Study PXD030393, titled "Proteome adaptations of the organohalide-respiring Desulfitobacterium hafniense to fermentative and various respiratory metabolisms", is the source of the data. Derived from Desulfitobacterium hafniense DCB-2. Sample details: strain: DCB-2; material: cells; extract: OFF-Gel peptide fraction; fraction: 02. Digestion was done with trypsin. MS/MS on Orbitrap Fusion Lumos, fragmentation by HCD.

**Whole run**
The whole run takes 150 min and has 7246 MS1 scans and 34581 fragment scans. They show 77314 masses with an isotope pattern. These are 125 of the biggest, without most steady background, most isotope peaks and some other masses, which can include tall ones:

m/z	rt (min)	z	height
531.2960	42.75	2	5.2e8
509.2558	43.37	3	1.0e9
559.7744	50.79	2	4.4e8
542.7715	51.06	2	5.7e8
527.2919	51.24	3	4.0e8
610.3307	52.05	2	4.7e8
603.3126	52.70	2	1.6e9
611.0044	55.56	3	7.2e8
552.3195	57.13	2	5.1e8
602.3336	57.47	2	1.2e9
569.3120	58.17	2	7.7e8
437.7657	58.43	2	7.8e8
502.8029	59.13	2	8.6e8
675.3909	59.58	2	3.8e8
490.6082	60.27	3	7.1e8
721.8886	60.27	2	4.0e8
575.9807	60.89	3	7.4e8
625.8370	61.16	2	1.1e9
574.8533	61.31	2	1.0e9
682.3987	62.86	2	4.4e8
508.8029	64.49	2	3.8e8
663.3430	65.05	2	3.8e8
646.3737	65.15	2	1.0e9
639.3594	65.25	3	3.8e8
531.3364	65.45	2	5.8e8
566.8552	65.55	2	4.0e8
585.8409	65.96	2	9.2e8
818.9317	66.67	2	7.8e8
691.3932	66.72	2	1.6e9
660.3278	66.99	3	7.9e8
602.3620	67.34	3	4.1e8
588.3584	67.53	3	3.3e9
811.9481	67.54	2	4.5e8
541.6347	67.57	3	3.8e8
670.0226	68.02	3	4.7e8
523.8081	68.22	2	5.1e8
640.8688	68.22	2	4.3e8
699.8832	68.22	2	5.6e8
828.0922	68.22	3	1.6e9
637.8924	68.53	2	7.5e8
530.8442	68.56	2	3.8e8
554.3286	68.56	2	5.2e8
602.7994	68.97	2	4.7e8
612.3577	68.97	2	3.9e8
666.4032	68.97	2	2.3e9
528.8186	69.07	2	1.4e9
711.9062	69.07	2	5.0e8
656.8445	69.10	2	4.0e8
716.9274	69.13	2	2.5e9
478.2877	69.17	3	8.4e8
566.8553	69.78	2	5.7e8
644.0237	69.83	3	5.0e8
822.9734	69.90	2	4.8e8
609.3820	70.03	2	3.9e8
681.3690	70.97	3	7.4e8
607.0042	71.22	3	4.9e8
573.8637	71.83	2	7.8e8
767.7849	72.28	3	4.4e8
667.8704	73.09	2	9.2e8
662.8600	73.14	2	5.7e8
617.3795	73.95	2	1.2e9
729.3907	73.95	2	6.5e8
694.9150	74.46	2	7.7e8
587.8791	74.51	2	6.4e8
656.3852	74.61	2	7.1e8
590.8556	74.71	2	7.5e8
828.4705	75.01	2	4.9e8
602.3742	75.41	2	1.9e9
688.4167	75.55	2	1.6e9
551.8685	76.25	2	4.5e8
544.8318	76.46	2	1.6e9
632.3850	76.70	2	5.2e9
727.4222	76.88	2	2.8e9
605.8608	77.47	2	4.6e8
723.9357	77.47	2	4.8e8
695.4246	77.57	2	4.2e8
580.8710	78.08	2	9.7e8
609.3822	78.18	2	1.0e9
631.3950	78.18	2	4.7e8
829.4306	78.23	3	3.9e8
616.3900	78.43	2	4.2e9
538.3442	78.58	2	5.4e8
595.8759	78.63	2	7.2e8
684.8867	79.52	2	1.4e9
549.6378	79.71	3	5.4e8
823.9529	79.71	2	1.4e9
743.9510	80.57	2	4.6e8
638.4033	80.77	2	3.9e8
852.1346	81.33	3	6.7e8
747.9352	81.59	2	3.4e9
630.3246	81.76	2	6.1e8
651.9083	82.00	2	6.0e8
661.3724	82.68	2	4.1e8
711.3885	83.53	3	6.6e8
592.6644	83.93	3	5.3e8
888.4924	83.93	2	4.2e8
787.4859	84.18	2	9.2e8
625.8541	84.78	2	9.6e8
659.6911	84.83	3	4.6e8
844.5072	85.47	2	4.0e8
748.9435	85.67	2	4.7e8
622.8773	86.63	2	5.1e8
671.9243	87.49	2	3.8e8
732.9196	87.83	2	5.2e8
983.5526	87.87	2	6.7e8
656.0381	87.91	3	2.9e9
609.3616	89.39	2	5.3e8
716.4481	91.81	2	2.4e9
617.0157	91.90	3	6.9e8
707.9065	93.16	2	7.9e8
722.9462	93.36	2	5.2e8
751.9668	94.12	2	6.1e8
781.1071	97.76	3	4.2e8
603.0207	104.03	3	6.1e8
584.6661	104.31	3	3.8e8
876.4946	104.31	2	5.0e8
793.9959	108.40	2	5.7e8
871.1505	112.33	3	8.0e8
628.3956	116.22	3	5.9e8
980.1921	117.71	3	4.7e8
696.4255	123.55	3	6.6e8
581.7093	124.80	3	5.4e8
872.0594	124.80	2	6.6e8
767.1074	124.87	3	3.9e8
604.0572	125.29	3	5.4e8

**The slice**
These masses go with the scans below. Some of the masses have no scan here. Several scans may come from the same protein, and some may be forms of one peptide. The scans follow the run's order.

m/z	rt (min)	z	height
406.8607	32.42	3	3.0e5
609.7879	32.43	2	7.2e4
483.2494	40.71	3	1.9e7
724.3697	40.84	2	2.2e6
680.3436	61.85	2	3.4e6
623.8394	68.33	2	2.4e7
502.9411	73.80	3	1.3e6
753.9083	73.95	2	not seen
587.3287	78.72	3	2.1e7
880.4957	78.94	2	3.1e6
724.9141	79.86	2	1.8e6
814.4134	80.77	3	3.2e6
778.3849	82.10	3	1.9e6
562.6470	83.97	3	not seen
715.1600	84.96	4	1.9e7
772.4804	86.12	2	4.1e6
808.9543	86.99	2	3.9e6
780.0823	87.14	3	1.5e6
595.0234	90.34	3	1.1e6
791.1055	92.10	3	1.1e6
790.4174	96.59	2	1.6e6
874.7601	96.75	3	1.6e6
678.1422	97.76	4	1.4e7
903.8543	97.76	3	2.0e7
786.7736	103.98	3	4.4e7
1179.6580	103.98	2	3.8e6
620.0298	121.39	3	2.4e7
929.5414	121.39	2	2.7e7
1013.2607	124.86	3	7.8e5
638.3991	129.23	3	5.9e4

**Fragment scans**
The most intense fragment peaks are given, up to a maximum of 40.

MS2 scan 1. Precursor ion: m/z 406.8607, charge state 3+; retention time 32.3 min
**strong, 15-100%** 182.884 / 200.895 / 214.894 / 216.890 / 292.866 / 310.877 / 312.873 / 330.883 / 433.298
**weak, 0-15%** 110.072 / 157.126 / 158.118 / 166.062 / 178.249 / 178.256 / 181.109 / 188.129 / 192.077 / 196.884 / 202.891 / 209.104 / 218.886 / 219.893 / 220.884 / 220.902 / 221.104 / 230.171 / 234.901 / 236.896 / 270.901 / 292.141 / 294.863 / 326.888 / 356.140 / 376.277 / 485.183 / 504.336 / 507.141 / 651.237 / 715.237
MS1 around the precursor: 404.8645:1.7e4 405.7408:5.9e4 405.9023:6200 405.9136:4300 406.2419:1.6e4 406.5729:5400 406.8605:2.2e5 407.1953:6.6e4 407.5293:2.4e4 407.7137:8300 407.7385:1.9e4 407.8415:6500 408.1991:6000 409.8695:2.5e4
Putative IDs:
  AHM[+15.9949]EDDAGK[+229.1629] | strong, 90%
From: Aspartyl/glutamyl-tRNA(Asn/Gln) amidotransferase subunit B (gatB, B8FP47)
Labelled peaks:
110.072: imm. H
181.109: a(2)
209.104: b(2)
230.171: intact tag
292.141: b(3)-CH4SO
356.140: b(3)
376.277: y(1)
433.298: y(2)
485.183: b(4)
504.336: y(3)
651.237: b(6)-CH4SO
715.237: b(6)

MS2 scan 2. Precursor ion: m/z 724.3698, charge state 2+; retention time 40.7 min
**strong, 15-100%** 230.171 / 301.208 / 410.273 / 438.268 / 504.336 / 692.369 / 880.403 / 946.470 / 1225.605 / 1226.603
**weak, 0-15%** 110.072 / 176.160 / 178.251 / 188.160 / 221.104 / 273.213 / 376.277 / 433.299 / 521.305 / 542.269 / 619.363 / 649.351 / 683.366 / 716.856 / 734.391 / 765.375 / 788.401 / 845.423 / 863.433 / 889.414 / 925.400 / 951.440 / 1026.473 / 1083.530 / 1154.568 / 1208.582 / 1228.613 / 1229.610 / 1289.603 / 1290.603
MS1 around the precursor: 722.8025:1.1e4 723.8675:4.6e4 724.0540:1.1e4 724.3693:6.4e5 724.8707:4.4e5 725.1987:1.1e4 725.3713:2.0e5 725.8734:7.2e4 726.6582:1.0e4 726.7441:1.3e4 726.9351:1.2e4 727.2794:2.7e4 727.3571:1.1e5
Against scan 1, the neutral mass is about 229.16 Da heavier. The peaks in common include scan 1's y(1), y(2) and y(3). Moved by the same mass: that scan's b(2) to 438.268.
Putative IDs:
  [+229.1629]-AHM[+15.9949]EDDAGK[+229.1629] | very strong, 99%
From: Aspartyl/glutamyl-tRNA(Asn/Gln) amidotransferase subunit B (gatB, B8FP47)
Labelled peaks:
110.072: imm. H
230.171: intact tag
273.213: a(1)
301.208: b(1)
376.277: y(1)
410.273: a(2)
433.299: y(2)
438.268: b(2)
504.336: y(3)
521.305: b(3)-CH4SO
619.363: y(4)
692.369: precursor-CH4SO++
734.391: y(5)
765.375: b(5)-CH4SO
845.423: y(6)-H2O
863.433: y(6)
880.403: b(6)-CH4SO
946.470: y(7)-CH4SO
951.440: b(7)-CH4SO
1083.530: y(8)-CH4SO

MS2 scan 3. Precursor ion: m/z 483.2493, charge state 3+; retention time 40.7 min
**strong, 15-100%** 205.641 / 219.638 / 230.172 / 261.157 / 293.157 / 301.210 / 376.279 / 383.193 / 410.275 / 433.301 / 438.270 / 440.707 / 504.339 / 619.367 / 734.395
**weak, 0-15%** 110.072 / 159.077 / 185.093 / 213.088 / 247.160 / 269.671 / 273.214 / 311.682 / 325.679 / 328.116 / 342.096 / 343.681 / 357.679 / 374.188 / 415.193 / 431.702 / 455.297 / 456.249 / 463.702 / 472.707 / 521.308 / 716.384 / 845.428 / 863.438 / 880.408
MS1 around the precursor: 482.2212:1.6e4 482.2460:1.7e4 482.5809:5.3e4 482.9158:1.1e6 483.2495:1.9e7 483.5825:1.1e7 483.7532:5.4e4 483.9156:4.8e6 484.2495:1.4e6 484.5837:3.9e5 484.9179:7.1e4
The same neutral mass as scan 2, in a different charge state and at about the same time. Shared peaks include that scan's b(1), b(2), y(1), y(2), y(3), y(4), y(5) and y(6).
Putative IDs:
  [+229.1629]-AHM[+15.9949]EDDAGK[+229.1629] | very strong, 99%
From: Aspartyl/glutamyl-tRNA(Asn/Gln) amidotransferase subunit B (gatB, B8FP47)
Labelled peaks:
110.072: imm. H
219.638: b(2)++
230.172: intact tag
273.214: a(1)
293.157: b(3)++
301.210: b(1)
357.679: b(4)++
376.279: y(1)
410.275: a(2)
415.193: b(5)++
433.301: y(2)
438.270: b(2)
463.702: b(6)-H2O++
472.707: b(6)++
504.339: y(3)
521.308: b(3)-CH4SO
619.367: y(4)
716.384: y(5)-H2O
734.395: y(5)
845.428: y(6)-H2O
863.438: y(6)
880.408: b(6)-CH4SO

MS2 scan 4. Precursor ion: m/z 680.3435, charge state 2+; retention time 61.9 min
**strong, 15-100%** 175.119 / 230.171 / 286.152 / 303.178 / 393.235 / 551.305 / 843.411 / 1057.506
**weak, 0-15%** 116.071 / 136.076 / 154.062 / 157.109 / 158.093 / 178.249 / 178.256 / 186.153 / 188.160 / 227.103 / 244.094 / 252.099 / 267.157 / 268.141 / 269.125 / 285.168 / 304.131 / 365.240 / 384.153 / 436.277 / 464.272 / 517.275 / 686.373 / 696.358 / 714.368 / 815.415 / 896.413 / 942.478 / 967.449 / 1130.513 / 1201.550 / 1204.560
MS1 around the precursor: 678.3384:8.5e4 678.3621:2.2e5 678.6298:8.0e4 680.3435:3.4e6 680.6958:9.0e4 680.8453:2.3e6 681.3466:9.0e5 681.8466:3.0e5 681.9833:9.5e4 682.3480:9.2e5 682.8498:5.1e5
Putative IDs:
  [+229.1629]-YASYEVDQR | very strong, 99%
From: Fumarate reductase/succinate dehydrogenase flavoprotein domain protein (Dhaf_1103, B8FZT9)
Labelled peaks:
136.076: imm. Y
157.109: y(1)-H2O
158.093: y(1)-NH3
175.119: y(1)
230.171: intact tag
244.094: internal DQ
285.168: y(2)-H2O
286.152: y(2)-NH3
303.178: y(2)
365.240: a(1)
393.235: b(1)
436.277: a(2)
464.272: b(2)
517.275: y(4)
551.305: b(3)
686.373: a(4)
696.358: b(4)-H2O
714.368: b(4)
815.415: a(5)
843.411: b(5)
896.413: y(7)
942.478: b(6)
967.449: y(8)
1057.506: b(7)

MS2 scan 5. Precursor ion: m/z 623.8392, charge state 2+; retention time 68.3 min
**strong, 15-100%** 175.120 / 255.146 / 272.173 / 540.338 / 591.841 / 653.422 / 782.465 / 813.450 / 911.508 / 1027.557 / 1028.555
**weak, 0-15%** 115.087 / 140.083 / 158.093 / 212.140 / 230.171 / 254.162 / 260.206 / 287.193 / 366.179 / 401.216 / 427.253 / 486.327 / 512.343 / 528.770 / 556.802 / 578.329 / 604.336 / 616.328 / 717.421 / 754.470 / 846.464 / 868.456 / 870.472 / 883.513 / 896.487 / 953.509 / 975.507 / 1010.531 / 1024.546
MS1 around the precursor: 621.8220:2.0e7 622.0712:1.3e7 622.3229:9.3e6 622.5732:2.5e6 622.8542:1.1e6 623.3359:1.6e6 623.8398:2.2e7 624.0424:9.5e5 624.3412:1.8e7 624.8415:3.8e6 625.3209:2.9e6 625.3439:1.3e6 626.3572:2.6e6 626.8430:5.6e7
Putative IDs:
  [+229.1629]-GM[+15.9949]GLLEEPR | very strong, 99%
From: 4Fe-4S ferredoxin, iron-sulfur binding (Dhaf_0257, B8G0Q6)
Labelled peaks:
158.093: y(1)-NH3
175.120: y(1)
230.171: intact tag
254.162: y(2)-H2O
255.146: y(2)-NH3
272.173: y(2)
287.193: b(1)
401.216: y(3)
427.253: b(3)-CH4SO
540.338: b(4)-CH4SO
591.841: precursor-CH4SO++
604.336: b(4)
653.422: b(5)-CH4SO
717.421: b(5)
782.465: b(6)-CH4SO
813.450: y(7)
846.464: b(6)
896.487: y(8)-CH4SO
911.508: b(7)-CH4SO
975.507: b(7)

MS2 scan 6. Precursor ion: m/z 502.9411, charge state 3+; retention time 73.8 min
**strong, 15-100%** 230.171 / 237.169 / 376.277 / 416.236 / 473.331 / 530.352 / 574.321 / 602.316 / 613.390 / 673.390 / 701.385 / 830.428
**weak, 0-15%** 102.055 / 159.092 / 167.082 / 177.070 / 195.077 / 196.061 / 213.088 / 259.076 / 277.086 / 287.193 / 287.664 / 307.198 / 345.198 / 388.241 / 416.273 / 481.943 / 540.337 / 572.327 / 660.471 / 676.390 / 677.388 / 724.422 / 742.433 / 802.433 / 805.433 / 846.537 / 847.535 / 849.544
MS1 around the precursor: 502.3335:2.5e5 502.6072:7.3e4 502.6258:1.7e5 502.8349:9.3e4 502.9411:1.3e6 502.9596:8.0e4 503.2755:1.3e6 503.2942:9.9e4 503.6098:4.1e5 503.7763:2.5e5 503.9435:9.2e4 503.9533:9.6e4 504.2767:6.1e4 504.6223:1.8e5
Putative IDs:
  [+229.1629]-GEWVEM[+15.9949]GPK[+229.1629] | very strong, 99%
From: Fumarate reductase/succinate dehydrogenase flavoprotein domain protein (Dhaf_1103, B8FZT9)
Labelled peaks:
102.055: imm. E
159.092: imm. W
230.171: intact tag
237.169: y(2)++
259.076: internal EM[+15.9949]-H2O
277.086: internal EM[+15.9949]
287.193: b(1)
376.277: y(1)
388.241: a(2)
416.236: b(2)
473.331: y(2)
530.352: y(3)
574.321: a(3)
602.316: b(3)
613.390: y(4)-CH4SO
673.390: a(4)
677.388: y(4)
701.385: b(4)
742.433: y(5)-CH4SO
802.433: a(5)
830.428: b(5)

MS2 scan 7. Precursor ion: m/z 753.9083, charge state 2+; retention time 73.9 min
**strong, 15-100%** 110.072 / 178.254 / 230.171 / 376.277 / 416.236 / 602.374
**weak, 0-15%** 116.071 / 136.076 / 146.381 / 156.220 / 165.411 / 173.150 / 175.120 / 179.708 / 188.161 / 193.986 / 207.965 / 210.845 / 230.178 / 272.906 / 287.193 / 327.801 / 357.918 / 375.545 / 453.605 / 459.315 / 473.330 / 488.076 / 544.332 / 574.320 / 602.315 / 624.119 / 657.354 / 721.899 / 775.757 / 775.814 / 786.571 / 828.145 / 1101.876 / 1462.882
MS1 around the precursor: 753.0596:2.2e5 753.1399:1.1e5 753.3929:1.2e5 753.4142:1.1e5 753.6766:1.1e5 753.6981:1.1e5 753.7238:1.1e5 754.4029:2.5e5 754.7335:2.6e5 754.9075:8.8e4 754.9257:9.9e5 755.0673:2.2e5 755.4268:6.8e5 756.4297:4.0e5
The same neutral mass as scan 6, at another charge and at about the same time. Shared peaks include that scan's b(1), b(2), b(3), y(1) and y(2).
Putative IDs:
  [+229.1629]-GEWVEM[+15.9949]GPK[+229.1629] | very strong, 98%
From: Fumarate reductase/succinate dehydrogenase flavoprotein domain protein (Dhaf_1103, B8FZT9)
Labelled peaks:
230.171: intact tag
287.193: b(1)
376.277: y(1)
416.236: b(2)
473.330: y(2)
574.320: a(3)
602.315: b(3)

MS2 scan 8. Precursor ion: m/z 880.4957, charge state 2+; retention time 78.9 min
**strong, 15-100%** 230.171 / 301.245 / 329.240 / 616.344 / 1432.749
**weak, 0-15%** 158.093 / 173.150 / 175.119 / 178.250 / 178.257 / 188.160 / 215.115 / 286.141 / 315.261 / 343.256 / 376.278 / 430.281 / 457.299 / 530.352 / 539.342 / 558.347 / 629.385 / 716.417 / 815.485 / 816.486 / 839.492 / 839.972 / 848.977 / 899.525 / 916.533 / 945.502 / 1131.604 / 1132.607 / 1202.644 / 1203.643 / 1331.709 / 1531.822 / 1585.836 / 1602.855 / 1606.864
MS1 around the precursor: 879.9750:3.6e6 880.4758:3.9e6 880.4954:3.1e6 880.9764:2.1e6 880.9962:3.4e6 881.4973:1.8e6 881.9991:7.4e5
Putative IDs:
  [+229.1629]-VTQASVTVEGEVVGR | very strong, 98%
From: D-aminoacyl-tRNA deacylase (dtd, B8FQT8)
Labelled peaks:
158.093: y(1)-NH3
175.119: y(1)
215.115: y(2)-NH3
230.171: intact tag
286.141: internal VEG
301.245: a(1)
329.240: b(1)
530.352: a(3)
558.347: b(3)
616.344: y(6)
629.385: b(4)
716.417: b(5)
815.485: b(6)
816.486: b(6) isotope
916.533: b(7)
945.502: y(9)
1131.604: y(11)
1202.644: y(12)

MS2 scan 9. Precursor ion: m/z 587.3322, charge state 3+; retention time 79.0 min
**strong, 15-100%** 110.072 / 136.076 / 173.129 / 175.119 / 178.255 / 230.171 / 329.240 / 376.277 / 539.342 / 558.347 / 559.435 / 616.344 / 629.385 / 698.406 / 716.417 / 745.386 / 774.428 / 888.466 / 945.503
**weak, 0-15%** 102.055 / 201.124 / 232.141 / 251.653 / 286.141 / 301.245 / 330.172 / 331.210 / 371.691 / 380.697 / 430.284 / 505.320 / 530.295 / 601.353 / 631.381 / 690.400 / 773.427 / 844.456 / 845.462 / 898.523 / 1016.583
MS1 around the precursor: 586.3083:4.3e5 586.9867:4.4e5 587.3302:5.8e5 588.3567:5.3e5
The same neutral mass as scan 8, in a different charge state and at about the same time. Shared peaks include scan 8's b(1), b(3), b(4), b(5), y(1), y(6) and y(9).
Putative IDs:
  [+229.1629]-VTQASVTVEGEVVGR | very strong, 99%
From: D-aminoacyl-tRNA deacylase (dtd, B8FQT8)
Labelled peaks:
102.055: imm. E
173.129: internal VT-CO
175.119: y(1)
201.124: internal VT
230.171: intact tag
232.141: y(2)
286.141: internal VEG
301.245: a(1)
329.240: b(1)
331.210: y(3)
430.284: b(2)
558.347: b(3)
616.344: y(6)
629.385: b(4)
698.406: b(5)-H2O
716.417: b(5)
745.386: y(7)
844.456: y(8)
845.462: y(8) isotope
898.523: b(7)-H2O
945.503: y(9)

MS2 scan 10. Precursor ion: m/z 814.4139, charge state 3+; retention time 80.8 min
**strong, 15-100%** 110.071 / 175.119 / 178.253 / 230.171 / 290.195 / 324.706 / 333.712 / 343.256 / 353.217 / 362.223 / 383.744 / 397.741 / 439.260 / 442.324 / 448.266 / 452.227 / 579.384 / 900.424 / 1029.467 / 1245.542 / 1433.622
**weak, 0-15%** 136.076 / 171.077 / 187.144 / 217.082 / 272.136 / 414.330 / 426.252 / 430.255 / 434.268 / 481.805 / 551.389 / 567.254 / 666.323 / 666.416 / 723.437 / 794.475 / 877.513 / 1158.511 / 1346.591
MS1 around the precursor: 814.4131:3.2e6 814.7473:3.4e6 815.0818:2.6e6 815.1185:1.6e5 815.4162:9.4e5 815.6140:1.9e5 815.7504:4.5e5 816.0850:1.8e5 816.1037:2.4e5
Putative IDs:
  [+229.1629]-LVHSGATISTSEESFVDYNR | very strong, 99%
From: Aspartyl/glutamyl-tRNA(Asn/Gln) amidotransferase subunit B (gatB, B8FP47)
Labelled peaks:
110.071: imm. H
136.076: imm. Y
175.119: y(1)
217.082: internal SE
230.171: intact tag
272.136: y(2)-NH3
290.195: b(3)++
324.706: b(4)-H2O++
333.712: b(4)++
343.256: b(1)
353.217: b(5)-H2O++
362.223: b(5)++
397.741: b(6)++
414.330: a(2)
439.260: b(7)-H2O++
442.324: b(2)
448.266: b(7)++
452.227: y(3)
551.389: a(3)
567.254: y(4)
579.384: b(3)
666.323: y(5)
666.416: b(4)
723.437: b(5)
794.475: b(6)
877.513: b(7)-H2O
900.424: y(7)
1029.467: y(8)
1158.511: y(9)
1245.542: y(10)
1346.591: y(11)
1433.622: y(12)

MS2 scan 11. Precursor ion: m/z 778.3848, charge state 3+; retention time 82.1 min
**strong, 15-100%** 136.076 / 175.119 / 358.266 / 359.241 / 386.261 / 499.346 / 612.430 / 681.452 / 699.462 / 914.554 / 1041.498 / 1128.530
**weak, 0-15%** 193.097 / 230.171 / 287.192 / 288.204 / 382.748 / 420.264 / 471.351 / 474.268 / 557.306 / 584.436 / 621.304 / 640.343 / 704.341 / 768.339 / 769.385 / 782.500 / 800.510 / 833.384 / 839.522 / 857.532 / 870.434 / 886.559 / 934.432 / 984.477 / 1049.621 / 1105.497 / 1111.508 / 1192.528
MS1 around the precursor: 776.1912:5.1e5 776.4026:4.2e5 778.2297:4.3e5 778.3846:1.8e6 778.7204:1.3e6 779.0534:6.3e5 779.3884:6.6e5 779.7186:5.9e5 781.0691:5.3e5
Putative IDs:
  [+229.1629]-GVIISTGGYSGNTEM[+15.9949]M[+15.9949]DALR | very strong, 99%
From: Fumarate reductase/succinate dehydrogenase flavoprotein domain protein (Dhaf_1103, B8FZT9)
Labelled peaks:
136.076: imm. Y
175.119: y(1)
230.171: intact tag
287.192: b(1)
288.204: y(2)
358.266: a(2)
359.241: y(3)
386.261: b(2)
471.351: a(3)
474.268: y(4)
499.346: b(3)
557.306: y(5)-CH4SO
584.436: a(4)
612.430: b(4)
621.304: y(5)
681.452: b(5)-H2O
699.462: b(5)
704.341: y(6)-CH4SO
768.339: y(6)
782.500: b(6)-H2O
800.510: b(6)
833.384: y(7)-CH4SO
839.522: b(7)-H2O
857.532: b(7)
886.559: a(8)
914.554: b(8)
934.432: y(8)-CH4SO
1105.497: y(10)-CH4SO
1192.528: y(11)-CH4SO

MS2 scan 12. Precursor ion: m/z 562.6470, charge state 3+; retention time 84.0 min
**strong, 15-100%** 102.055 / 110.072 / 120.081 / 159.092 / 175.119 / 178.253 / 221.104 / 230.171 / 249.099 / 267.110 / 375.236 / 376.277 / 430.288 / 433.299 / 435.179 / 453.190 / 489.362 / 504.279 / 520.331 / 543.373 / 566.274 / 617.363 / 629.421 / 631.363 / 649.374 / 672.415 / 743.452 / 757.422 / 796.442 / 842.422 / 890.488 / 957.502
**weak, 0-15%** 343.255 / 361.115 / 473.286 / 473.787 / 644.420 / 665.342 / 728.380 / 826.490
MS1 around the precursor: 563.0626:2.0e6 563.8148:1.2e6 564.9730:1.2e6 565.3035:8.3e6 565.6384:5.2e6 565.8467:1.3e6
Putative IDs:
  [+229.1629]-TVIEAM[+15.9949]FESGK[+229.1629] | very strong, 99%
From: Aspartyl/glutamyl-tRNA(Asn/Gln) amidotransferase subunit B (gatB, B8FP47)
Labelled peaks:
102.055: imm. E
120.081: imm. F
230.171: intact tag
376.277: y(1)
430.288: b(2)
433.299: y(2)
520.331: y(3)
543.373: b(3)
631.363: y(4)-H2O
644.420: a(4)
649.374: y(4)
672.415: b(4)
743.452: b(5)
796.442: y(5)
826.490: b(6)-CH4SO
890.488: b(6)

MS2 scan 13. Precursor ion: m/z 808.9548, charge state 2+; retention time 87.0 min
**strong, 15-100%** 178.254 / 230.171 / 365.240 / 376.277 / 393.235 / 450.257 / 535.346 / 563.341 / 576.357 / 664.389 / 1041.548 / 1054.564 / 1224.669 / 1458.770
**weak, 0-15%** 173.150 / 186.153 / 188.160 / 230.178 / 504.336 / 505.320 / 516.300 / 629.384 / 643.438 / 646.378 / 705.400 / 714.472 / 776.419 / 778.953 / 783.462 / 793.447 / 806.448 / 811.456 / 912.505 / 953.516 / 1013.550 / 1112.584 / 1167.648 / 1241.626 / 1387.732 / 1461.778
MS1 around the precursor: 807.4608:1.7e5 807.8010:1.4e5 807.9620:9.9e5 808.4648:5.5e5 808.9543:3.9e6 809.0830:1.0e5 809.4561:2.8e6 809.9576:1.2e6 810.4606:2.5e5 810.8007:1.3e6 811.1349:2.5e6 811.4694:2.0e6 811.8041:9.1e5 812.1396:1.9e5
Putative IDs:
  [+229.1629]-YGITFTEAEK[+229.1629] | very strong, 99%
From: Fumarate reductase/succinate dehydrogenase flavoprotein domain protein (Dhaf_1103, B8FZT9)
Labelled peaks:
230.171: intact tag
365.240: a(1)
376.277: y(1)
393.235: b(1)
450.257: b(2)
505.320: y(2)
535.346: a(3)
563.341: b(3)
576.357: y(3)
646.378: b(4)-H2O
664.389: b(4)
705.400: y(4)
783.462: a(5)
793.447: b(5)-H2O
806.448: y(5)
811.456: b(5)
912.505: b(6)
953.516: y(6)
1013.550: a(7)
1041.548: b(7)
1054.564: y(7)
1112.584: b(8)
1167.648: y(8)
1224.669: y(9)
1241.626: b(9)

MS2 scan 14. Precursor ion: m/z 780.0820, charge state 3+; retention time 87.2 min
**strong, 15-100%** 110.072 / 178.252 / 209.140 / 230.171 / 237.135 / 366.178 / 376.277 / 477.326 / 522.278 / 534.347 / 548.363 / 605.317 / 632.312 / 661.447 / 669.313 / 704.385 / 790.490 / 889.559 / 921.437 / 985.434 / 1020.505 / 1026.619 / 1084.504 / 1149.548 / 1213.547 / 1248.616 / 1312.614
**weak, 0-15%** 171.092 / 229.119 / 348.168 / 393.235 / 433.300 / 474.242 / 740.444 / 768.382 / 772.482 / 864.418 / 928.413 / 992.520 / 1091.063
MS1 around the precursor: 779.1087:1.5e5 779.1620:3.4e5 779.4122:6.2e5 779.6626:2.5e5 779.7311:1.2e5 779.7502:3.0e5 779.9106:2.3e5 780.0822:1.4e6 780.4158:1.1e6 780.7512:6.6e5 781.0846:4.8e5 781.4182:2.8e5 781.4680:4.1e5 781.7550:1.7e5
Putative IDs:
  [+229.1629]-YEM[+15.9949]VC[+57.0215]GVEVHVELATK[+229.1629] | very strong, 99%
From: Aspartyl/glutamyl-tRNA(Asn/Gln) amidotransferase subunit B (gatB, B8FP47)
Labelled peaks:
110.072: imm. H
209.140: internal VH-CO
229.119: internal VE
230.171: intact tag
237.135: internal VH
348.168: internal EVH-H2O
366.178: internal EVH
376.277: y(1)
393.235: b(1)
477.326: y(2)
522.278: b(2)
548.363: y(3)
605.317: b(3)-CH4SO
661.447: y(4)
669.313: b(3)
704.385: b(4)-CH4SO
768.382: b(4)
772.482: y(5)-H2O
790.490: y(5)
864.418: b(5)-CH4SO
889.559: y(6)
921.437: b(6)-CH4SO
928.413: b(5)
985.434: b(6)
1020.505: b(7)-CH4SO
1026.619: y(7)
1084.504: b(7)
1149.548: b(8)-CH4SO
1213.547: b(8)
1248.616: b(9)-CH4SO
1312.614: b(9)

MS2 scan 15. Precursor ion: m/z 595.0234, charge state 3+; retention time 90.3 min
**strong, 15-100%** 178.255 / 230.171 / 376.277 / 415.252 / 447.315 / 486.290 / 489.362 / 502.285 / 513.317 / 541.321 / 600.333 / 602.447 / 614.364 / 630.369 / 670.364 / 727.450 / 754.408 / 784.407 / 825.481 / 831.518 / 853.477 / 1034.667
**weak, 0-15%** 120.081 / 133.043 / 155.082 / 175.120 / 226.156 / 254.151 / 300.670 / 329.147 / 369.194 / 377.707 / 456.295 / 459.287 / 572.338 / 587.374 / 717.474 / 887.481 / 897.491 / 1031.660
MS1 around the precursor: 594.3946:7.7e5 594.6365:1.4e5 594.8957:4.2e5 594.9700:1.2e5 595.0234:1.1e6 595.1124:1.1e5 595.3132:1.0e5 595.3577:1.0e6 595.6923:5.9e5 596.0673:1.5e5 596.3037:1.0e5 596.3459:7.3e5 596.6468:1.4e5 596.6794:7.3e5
Putative IDs:
  [+229.1629]-GQANPGVVNDLLK[+229.1629] | very strong, 99%
From: Aspartyl/glutamyl-tRNA(Asn/Gln) amidotransferase subunit B (gatB, B8FP47)
Labelled peaks:
155.082: internal PG
230.171: intact tag
254.151: internal PGV
329.147: internal VND
376.277: y(1)
415.252: b(2)
486.290: b(3)
489.362: y(2)
572.338: a(4)
600.333: b(4)
602.447: y(3)
717.474: y(4)
754.408: b(6)
825.481: a(7)
831.518: y(5)
853.477: b(7)

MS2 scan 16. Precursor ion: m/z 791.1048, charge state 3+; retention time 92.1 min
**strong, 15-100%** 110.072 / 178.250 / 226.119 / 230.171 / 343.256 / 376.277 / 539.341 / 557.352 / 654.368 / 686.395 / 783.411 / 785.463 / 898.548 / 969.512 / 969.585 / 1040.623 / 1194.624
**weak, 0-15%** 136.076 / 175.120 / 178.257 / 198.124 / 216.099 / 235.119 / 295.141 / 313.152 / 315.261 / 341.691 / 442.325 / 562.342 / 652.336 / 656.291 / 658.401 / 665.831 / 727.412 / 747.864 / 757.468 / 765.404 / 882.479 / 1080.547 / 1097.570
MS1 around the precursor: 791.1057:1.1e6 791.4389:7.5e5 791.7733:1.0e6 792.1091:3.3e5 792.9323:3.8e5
Putative IDs:
  [+229.1629]-LVDEVIAAHPQSVEDYK[+229.1629] | very strong, 99%
From: Aspartyl/glutamyl-tRNA(Asn/Gln) amidotransferase subunit B (gatB, B8FP47)
Labelled peaks:
110.072: imm. H
136.076: imm. Y
198.124: internal PQ-CO
216.099: internal QS
226.119: internal PQ
230.171: intact tag
235.119: internal HP
295.141: internal PQS-H2O
313.152: internal PQS
315.261: a(1)
343.256: b(1)
376.277: y(1)
442.325: b(2)
539.341: y(2)
557.352: b(3)
654.368: y(3)
656.291: internal PQSVED
658.401: a(4)
686.395: b(4)
757.468: a(5)
765.404: y(4)-H2O
783.411: y(4)
785.463: b(5)
882.479: y(5)
898.548: b(6)
969.512: y(6)
969.585: b(7)
1040.623: b(8)
1080.547: y(7)-NH3
1097.570: y(7)
1194.624: y(8)

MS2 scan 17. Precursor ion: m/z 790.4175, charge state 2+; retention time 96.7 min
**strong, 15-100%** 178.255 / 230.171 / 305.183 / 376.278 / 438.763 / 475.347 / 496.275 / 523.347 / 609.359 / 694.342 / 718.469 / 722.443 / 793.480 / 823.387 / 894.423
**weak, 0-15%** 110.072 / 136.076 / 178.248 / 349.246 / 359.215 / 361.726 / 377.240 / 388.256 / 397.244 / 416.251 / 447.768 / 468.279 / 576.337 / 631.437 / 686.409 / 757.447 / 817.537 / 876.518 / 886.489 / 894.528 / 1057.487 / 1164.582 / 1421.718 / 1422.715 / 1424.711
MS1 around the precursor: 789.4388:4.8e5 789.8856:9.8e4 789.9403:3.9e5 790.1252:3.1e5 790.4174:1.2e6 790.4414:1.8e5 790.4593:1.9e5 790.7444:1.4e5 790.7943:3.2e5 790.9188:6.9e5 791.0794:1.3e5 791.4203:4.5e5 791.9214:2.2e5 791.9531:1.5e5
Putative IDs:
  [+229.1629]-WYDEAYFK[+229.1629] | very strong, 99%
From: Fumarate reductase/succinate dehydrogenase flavoprotein domain protein (Dhaf_1103, B8FZT9)
Labelled peaks:
136.076: imm. Y
230.171: intact tag
376.278: y(1)
388.256: a(1)
416.251: b(1)
523.347: y(2)
686.409: y(3)
694.342: b(3)
757.447: y(4)
823.387: b(4)
886.489: y(5)
894.423: b(5)
1057.487: b(6)
1164.582: y(7)

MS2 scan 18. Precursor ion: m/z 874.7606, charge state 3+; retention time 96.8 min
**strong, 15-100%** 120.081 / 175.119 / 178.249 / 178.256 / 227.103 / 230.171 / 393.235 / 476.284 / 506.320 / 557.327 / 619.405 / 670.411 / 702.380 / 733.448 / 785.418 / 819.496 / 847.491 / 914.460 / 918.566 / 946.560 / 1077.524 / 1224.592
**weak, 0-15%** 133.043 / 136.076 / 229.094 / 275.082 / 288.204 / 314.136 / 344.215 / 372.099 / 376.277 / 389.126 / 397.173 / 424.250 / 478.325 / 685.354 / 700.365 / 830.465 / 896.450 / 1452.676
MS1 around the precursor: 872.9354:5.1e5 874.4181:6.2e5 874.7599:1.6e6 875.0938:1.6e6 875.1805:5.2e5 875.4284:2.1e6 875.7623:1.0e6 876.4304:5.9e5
Putative IDs:
  [+229.1629]-YIINNVC[+57.0215]NNFYEM[+15.9949]PESTIR | very strong, 99%
From: 4Fe-4S ferredoxin, iron-sulfur binding (Dhaf_0257, B8G0Q6)
Labelled peaks:
120.081: imm. F
133.043: imm. C(cam)
136.076: imm. Y
175.119: y(1)
227.103: internal PE
229.094: internal NN
230.171: intact tag
275.082: internal C[+57.0215]N
288.204: y(2)
314.136: internal PES
389.126: internal C[+57.0215]NN
393.235: b(1)
476.284: y(4)
478.325: a(2)
506.320: b(2)
619.405: b(3)
685.354: y(6)-NH3
702.380: y(6)
733.448: b(4)
785.418: y(7)-CH4SO
819.496: a(5)
830.465: b(5)-NH3
847.491: b(5)
914.460: y(8)-CH4SO
918.566: a(6)
946.560: b(6)
1077.524: y(9)-CH4SO
1224.592: y(10)-CH4SO
1452.676: y(12)-CH4SO

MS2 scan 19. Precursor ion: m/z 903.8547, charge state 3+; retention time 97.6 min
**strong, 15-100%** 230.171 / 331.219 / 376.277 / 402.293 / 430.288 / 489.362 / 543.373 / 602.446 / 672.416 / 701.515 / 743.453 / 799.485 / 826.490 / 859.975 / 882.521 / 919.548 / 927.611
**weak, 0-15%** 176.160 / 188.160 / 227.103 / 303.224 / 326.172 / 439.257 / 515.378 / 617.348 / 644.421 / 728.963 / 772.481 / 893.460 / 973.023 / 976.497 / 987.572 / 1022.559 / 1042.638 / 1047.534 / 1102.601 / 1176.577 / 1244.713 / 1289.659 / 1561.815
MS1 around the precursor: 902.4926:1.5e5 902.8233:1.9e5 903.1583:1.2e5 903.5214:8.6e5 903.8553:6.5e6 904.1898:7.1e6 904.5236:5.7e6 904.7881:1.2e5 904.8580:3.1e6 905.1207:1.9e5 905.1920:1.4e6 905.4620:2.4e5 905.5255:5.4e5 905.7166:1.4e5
Against scan 12, the neutral mass is about 1023.62 Da heavier. Recurring here: that scan's b(2), b(3), b(4), b(5) and y(1).
Putative IDs:
  [+229.1629]-TVIEAM[+15.9949]FESGK[+229.1629]DPEVIIK[+229.1629] | very strong, 99%
From: Aspartyl/glutamyl-tRNA(Asn/Gln) amidotransferase subunit B (gatB, B8FP47)
Labelled peaks:
227.103: internal PE
230.171: intact tag
303.224: a(1)
326.172: internal PEV
331.219: b(1)
376.277: y(1)
402.293: a(2)
430.288: b(2)
439.257: internal PEVI
489.362: y(2)
515.378: a(3)
543.373: b(3)
602.446: y(3)
617.348: internal SGK[+229.1629]D
644.421: a(4)
672.416: b(4)
701.515: y(4)
728.963: y(9)++
743.453: b(5)
772.481: y(10)++
826.490: b(6)-CH4SO
882.521: precursor-CH4SO+++
927.611: y(6)
1042.638: y(7)
1102.601: b(8)-CH4SO

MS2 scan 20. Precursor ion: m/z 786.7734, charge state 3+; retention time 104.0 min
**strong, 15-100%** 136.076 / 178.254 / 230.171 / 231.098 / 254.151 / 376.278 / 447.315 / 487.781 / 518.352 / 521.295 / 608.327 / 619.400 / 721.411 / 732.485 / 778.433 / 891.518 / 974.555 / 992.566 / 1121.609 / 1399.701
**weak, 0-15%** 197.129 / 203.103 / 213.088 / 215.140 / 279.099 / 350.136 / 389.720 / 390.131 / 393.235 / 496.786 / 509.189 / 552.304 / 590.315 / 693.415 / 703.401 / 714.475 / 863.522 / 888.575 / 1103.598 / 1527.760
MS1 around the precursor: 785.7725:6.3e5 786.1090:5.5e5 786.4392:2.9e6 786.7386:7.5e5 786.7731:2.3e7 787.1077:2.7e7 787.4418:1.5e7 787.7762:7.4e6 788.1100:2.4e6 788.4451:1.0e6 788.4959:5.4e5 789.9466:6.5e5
Putative IDs:
  [+229.1629]-YQSLGLTEYDAGVLTAAK[+229.1629] | very strong, 99%
From: Aspartyl/glutamyl-tRNA(Asn/Gln) amidotransferase subunit B (gatB, B8FP47)
Labelled peaks:
136.076: imm. Y
197.129: internal LT-H2O
203.103: internal TE-CO
213.088: internal TE-H2O
215.140: internal LT
230.171: intact tag
231.098: internal TE
279.099: internal YD
350.136: internal YDA
376.278: y(1)
393.235: b(1)
447.315: y(2)
509.189: internal TEYD
518.352: y(3)
521.295: b(2)
590.315: b(3)-H2O
608.327: b(3)
619.400: y(4)
693.415: a(4)
703.401: b(4)-H2O
714.475: y(5)-H2O
721.411: b(4)
732.485: y(5)
778.433: b(5)
863.522: a(6)
888.575: y(7)
891.518: b(6)
974.555: b(7)-H2O
992.566: b(7)
1103.598: b(8)-H2O
1121.609: b(8)
1399.701: b(10)
1527.760: b(12)

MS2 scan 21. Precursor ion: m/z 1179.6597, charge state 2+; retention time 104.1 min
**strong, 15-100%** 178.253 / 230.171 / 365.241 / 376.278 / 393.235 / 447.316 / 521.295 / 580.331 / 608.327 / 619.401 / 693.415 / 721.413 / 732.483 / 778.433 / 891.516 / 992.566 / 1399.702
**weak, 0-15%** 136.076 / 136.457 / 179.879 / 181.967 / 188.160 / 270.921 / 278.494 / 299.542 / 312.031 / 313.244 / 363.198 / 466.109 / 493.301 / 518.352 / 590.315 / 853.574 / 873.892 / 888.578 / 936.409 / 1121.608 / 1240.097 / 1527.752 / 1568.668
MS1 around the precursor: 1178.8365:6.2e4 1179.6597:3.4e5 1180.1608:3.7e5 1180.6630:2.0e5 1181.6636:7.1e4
The same neutral mass as scan 20, in a different charge state and at about the same time. Recurring here: scan 20's b(10), b(12), y(1), y(2), y(3), y(4), y(5) and y(7).
Putative IDs:
  [+229.1629]-YQSLGLTEYDAGVLTAAK[+229.1629] | very strong, 99%
From: Aspartyl/glutamyl-tRNA(Asn/Gln) amidotransferase subunit B (gatB, B8FP47)
Labelled peaks:
136.076: imm. Y
230.171: intact tag
365.241: a(1)
376.278: y(1)
393.235: b(1)
447.316: y(2)
493.301: a(2)
518.352: y(3)
521.295: b(2)
580.331: a(3)
590.315: b(3)-H2O
608.327: b(3)
619.401: y(4)
693.415: a(4)
721.413: b(4)
732.483: y(5)
778.433: b(5)
888.578: y(7)
891.516: b(6)
992.566: b(7)
1121.608: b(8)
1399.702: b(10)
1527.752: b(12)

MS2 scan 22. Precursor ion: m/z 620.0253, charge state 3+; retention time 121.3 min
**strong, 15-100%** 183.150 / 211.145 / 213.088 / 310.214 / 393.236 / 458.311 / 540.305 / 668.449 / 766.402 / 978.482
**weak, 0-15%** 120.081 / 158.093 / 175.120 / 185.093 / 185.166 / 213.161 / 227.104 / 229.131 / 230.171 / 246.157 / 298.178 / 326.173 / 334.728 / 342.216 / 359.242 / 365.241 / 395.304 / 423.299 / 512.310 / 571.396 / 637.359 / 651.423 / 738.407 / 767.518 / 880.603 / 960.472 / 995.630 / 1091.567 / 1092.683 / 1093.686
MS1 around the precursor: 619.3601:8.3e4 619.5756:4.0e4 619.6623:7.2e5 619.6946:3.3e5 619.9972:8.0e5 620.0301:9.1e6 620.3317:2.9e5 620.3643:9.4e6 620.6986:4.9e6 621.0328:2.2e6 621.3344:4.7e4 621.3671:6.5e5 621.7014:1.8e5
Putative IDs:
  [+229.1629]-YFPEPDLVPLVIAR | strong, 90%
From: Aspartyl/glutamyl-tRNA(Asn/Gln) amidotransferase subunit B (gatB, B8FP47)
Labelled peaks:
120.081: imm. F
158.093: y(1)-NH3
175.120: y(1)
183.150: internal PL-CO
185.093: internal PD-CO
185.166: internal LV-CO
211.145: internal PL
213.088: internal PD
213.161: internal LV
227.104: internal PE
229.131: y(2)-NH3
230.171: intact tag
246.157: y(2)
310.214: internal LVP
326.173: internal PDL
334.728: y(6)++
342.216: y(3)-NH3
359.242: y(3)
365.241: a(1)
393.236: b(1)
423.299: internal LVPL
458.311: y(4)
512.310: a(2)
540.305: b(2)
571.396: y(5)
637.359: b(3)
651.423: y(6)-NH3
668.449: y(6)
738.407: a(4)
766.402: b(4)
767.518: y(7)
880.603: y(8)
960.472: b(6)-H2O
978.482: b(6)
995.630: y(9)
1091.567: b(7)
1092.683: y(10)
1093.686: y(10) isotope

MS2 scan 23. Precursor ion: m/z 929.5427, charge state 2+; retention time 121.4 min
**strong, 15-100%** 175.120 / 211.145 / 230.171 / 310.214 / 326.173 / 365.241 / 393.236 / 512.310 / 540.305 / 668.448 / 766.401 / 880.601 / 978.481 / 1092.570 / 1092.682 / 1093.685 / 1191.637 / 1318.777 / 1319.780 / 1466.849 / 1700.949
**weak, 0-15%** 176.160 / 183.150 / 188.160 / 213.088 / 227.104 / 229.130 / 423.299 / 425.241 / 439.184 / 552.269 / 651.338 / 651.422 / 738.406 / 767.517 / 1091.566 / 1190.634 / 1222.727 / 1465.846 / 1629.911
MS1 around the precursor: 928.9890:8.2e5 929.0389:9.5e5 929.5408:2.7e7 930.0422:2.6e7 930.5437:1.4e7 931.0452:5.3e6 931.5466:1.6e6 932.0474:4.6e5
The same neutral mass as scan 22, at another charge and at about the same time. Recurring here: that scan's b(4), b(6), b(7), y(1), y(6), y(7), y(8) and y(10).
Putative IDs:
  [+229.1629]-YFPEPDLVPLVIAR | very strong, 99%
From: Aspartyl/glutamyl-tRNA(Asn/Gln) amidotransferase subunit B (gatB, B8FP47)
Labelled peaks:
175.120: y(1)
183.150: internal PL-CO
211.145: internal PL
213.088: internal PD
227.104: internal PE
229.130: y(2)-NH3
230.171: intact tag
310.214: internal LVP
326.173: internal PDL
365.241: a(1)
393.236: b(1)
423.299: internal LVPL
425.241: internal PDLV
439.184: internal PEPD
512.310: a(2)
540.305: b(2)
552.269: internal PEPDL
651.338: internal PEPDLV
651.422: y(6)-NH3
668.448: y(6)
738.406: a(4)
766.401: b(4)
767.517: y(7)
880.601: y(8)
978.481: b(6)
1091.566: b(7)
1092.570: b(7) isotope
1092.682: y(10)
1190.634: b(8)
1318.777: y(12)
1465.846: y(13)

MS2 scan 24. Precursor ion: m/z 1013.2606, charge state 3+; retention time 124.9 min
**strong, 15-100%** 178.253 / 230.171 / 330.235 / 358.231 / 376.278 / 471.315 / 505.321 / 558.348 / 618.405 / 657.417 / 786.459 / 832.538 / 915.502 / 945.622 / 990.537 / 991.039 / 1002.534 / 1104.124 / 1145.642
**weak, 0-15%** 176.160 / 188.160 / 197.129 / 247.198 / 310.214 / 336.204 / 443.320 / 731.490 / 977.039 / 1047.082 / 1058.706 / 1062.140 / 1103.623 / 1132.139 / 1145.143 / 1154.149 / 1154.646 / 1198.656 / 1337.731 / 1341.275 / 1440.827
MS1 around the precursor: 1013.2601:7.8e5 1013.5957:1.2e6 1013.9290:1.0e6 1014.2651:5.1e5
Putative IDs:
  [+229.1629]-QISVEESPVRPSQLAELLTLIEK[+229.1629] | very strong, 99%
From: Aspartyl/glutamyl-tRNA(Asn/Gln) amidotransferase subunit B (gatB, B8FP47)
Labelled peaks:
197.129: internal PV
230.171: intact tag
330.235: a(1)
358.231: b(1)
376.278: y(1)
443.320: a(2)
471.315: b(2)
505.321: y(2)
558.348: b(3)
618.405: y(3)
657.417: b(4)
731.490: y(4)
786.459: b(5)
832.538: y(5)
915.502: b(6)
945.622: y(6)
990.537: b(16)++
991.039: b(16)++ isotope
1002.534: b(7)
1047.082: b(17)++
1058.706: y(7)
1062.140: y(17)++
1103.623: b(18)++
1104.124: b(18)++ isotope
1145.143: b(19)-H2O++
1145.642: b(19)-NH3++
1154.149: b(19)++
1154.646: b(19)++ isotope
1198.656: b(9)
1337.731: b(10)-NH3

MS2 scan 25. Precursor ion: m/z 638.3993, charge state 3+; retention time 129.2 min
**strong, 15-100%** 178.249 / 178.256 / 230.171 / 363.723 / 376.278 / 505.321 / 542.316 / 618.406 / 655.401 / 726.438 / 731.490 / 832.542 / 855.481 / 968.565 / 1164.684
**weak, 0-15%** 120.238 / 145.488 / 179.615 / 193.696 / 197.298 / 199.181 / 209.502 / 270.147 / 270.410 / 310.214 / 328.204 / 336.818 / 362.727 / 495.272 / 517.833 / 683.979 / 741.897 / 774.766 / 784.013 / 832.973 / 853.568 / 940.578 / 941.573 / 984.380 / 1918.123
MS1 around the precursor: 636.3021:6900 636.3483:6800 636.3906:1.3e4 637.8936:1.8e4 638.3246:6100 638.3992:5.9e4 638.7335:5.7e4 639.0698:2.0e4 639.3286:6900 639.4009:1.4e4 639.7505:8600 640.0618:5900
Compared with scan 24, this peptide measures about 1124.58 Da lighter. Recurring here: scan 24's y(1), y(2), y(3), y(4) and y(5).
Putative IDs:
  [+229.1629]-PSQLAELLTLIEK[+229.1629] | very strong, 99%
From: Aspartyl/glutamyl-tRNA(Asn/Gln) amidotransferase subunit B (gatB, B8FP47)
Labelled peaks:
230.171: intact tag
376.278: y(1)
505.321: y(2)
542.316: b(3)
618.406: y(3)
655.401: b(4)
726.438: b(5)
731.490: y(4)
832.542: y(5)
855.481: b(6)
968.565: b(7)
1164.684: b(9)-H2O

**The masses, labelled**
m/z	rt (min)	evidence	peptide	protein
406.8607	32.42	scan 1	AHM[+15.9949]EDDAGK[+229.1629]	gatB
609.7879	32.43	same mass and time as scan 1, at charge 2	AHM[+15.9949]EDDAGK[+229.1629]	gatB
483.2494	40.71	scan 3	[+229.1629]-AHM[+15.9949]EDDAGK[+229.1629]	gatB
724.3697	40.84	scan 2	[+229.1629]-AHM[+15.9949]EDDAGK[+229.1629]	gatB
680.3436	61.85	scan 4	[+229.1629]-YASYEVDQR	Fumarate reductase/succinate dehydrogenase flavoprotein domain protein (B8FZT9)
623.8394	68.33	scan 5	[+229.1629]-GM[+15.9949]GLLEEPR	4Fe-4S ferredoxin, iron-sulfur binding (B8G0Q6)
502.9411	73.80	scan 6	[+229.1629]-GEWVEM[+15.9949]GPK[+229.1629]	Fumarate reductase/succinate dehydrogenase flavoprotein domain protein (B8FZT9)
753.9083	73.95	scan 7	[+229.1629]-GEWVEM[+15.9949]GPK[+229.1629]	Fumarate reductase/succinate dehydrogenase flavoprotein domain protein (B8FZT9)
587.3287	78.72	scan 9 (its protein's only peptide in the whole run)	[+229.1629]-VTQASVTVEGEVVGR	dtd (rests on one peptide)
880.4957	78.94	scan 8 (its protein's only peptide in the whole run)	[+229.1629]-VTQASVTVEGEVVGR	dtd (rests on one peptide)
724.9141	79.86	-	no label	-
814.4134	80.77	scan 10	[+229.1629]-LVHSGATISTSEESFVDYNR	gatB
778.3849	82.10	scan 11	[+229.1629]-GVIISTGGYSGNTEM[+15.9949]M[+15.9949]DALR	Fumarate reductase/succinate dehydrogenase flavoprotein domain protein (B8FZT9)
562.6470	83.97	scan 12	[+229.1629]-TVIEAM[+15.9949]FESGK[+229.1629]	gatB
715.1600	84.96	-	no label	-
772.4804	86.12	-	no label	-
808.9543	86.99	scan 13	[+229.1629]-YGITFTEAEK[+229.1629]	Fumarate reductase/succinate dehydrogenase flavoprotein domain protein (B8FZT9)
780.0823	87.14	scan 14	[+229.1629]-YEM[+15.9949]VC[+57.0215]GVEVHVELATK[+229.1629]	gatB
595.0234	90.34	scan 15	[+229.1629]-GQANPGVVNDLLK[+229.1629]	gatB
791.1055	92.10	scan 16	[+229.1629]-LVDEVIAAHPQSVEDYK[+229.1629]	gatB
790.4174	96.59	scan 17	[+229.1629]-WYDEAYFK[+229.1629]	Fumarate reductase/succinate dehydrogenase flavoprotein domain protein (B8FZT9)
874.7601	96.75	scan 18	[+229.1629]-YIINNVC[+57.0215]NNFYEM[+15.9949]PESTIR	4Fe-4S ferredoxin, iron-sulfur binding (B8G0Q6)
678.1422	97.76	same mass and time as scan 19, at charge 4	[+229.1629]-TVIEAM[+15.9949]FESGK[+229.1629]DPEVIIK[+229.1629]	gatB
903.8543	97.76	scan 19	[+229.1629]-TVIEAM[+15.9949]FESGK[+229.1629]DPEVIIK[+229.1629]	gatB
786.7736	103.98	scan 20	[+229.1629]-YQSLGLTEYDAGVLTAAK[+229.1629]	gatB
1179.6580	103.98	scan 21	[+229.1629]-YQSLGLTEYDAGVLTAAK[+229.1629]	gatB
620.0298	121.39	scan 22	[+229.1629]-YFPEPDLVPLVIAR	gatB
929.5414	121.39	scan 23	[+229.1629]-YFPEPDLVPLVIAR	gatB
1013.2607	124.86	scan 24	[+229.1629]-QISVEESPVRPSQLAELLTLIEK[+229.1629]	gatB
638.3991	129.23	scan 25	[+229.1629]-PSQLAELLTLIEK[+229.1629]	gatB

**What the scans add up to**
- Scans 1, 2, 3, 10, 12, 14, 15, 16, 19, 20, 21, 22, 23, 24 and 25: 11 peptides of Aspartyl/glutamyl-tRNA(Asn/Gln) amidotransferase subunit B (gatB, B8FP47). These scans cover residues 7-22, 125-153, 279-292, 313-330, 365-387, 397-414, 430-446 and 466-478 of its 484 residues.
- Scans 4, 6, 7, 11, 13 and 17: 5 peptides of Fumarate reductase/succinate dehydrogenase flavoprotein domain protein (Dhaf_1103, B8FZT9). These scans cover residues 59-66, 133-142, 152-160, 212-220 and 280-299 of its 598 residues.
- Scans 5 and 18: 2 peptides of 4Fe-4S ferredoxin, iron-sulfur binding (Dhaf_0257, B8G0Q6). These scans cover residues 410-437 of its 542 residues.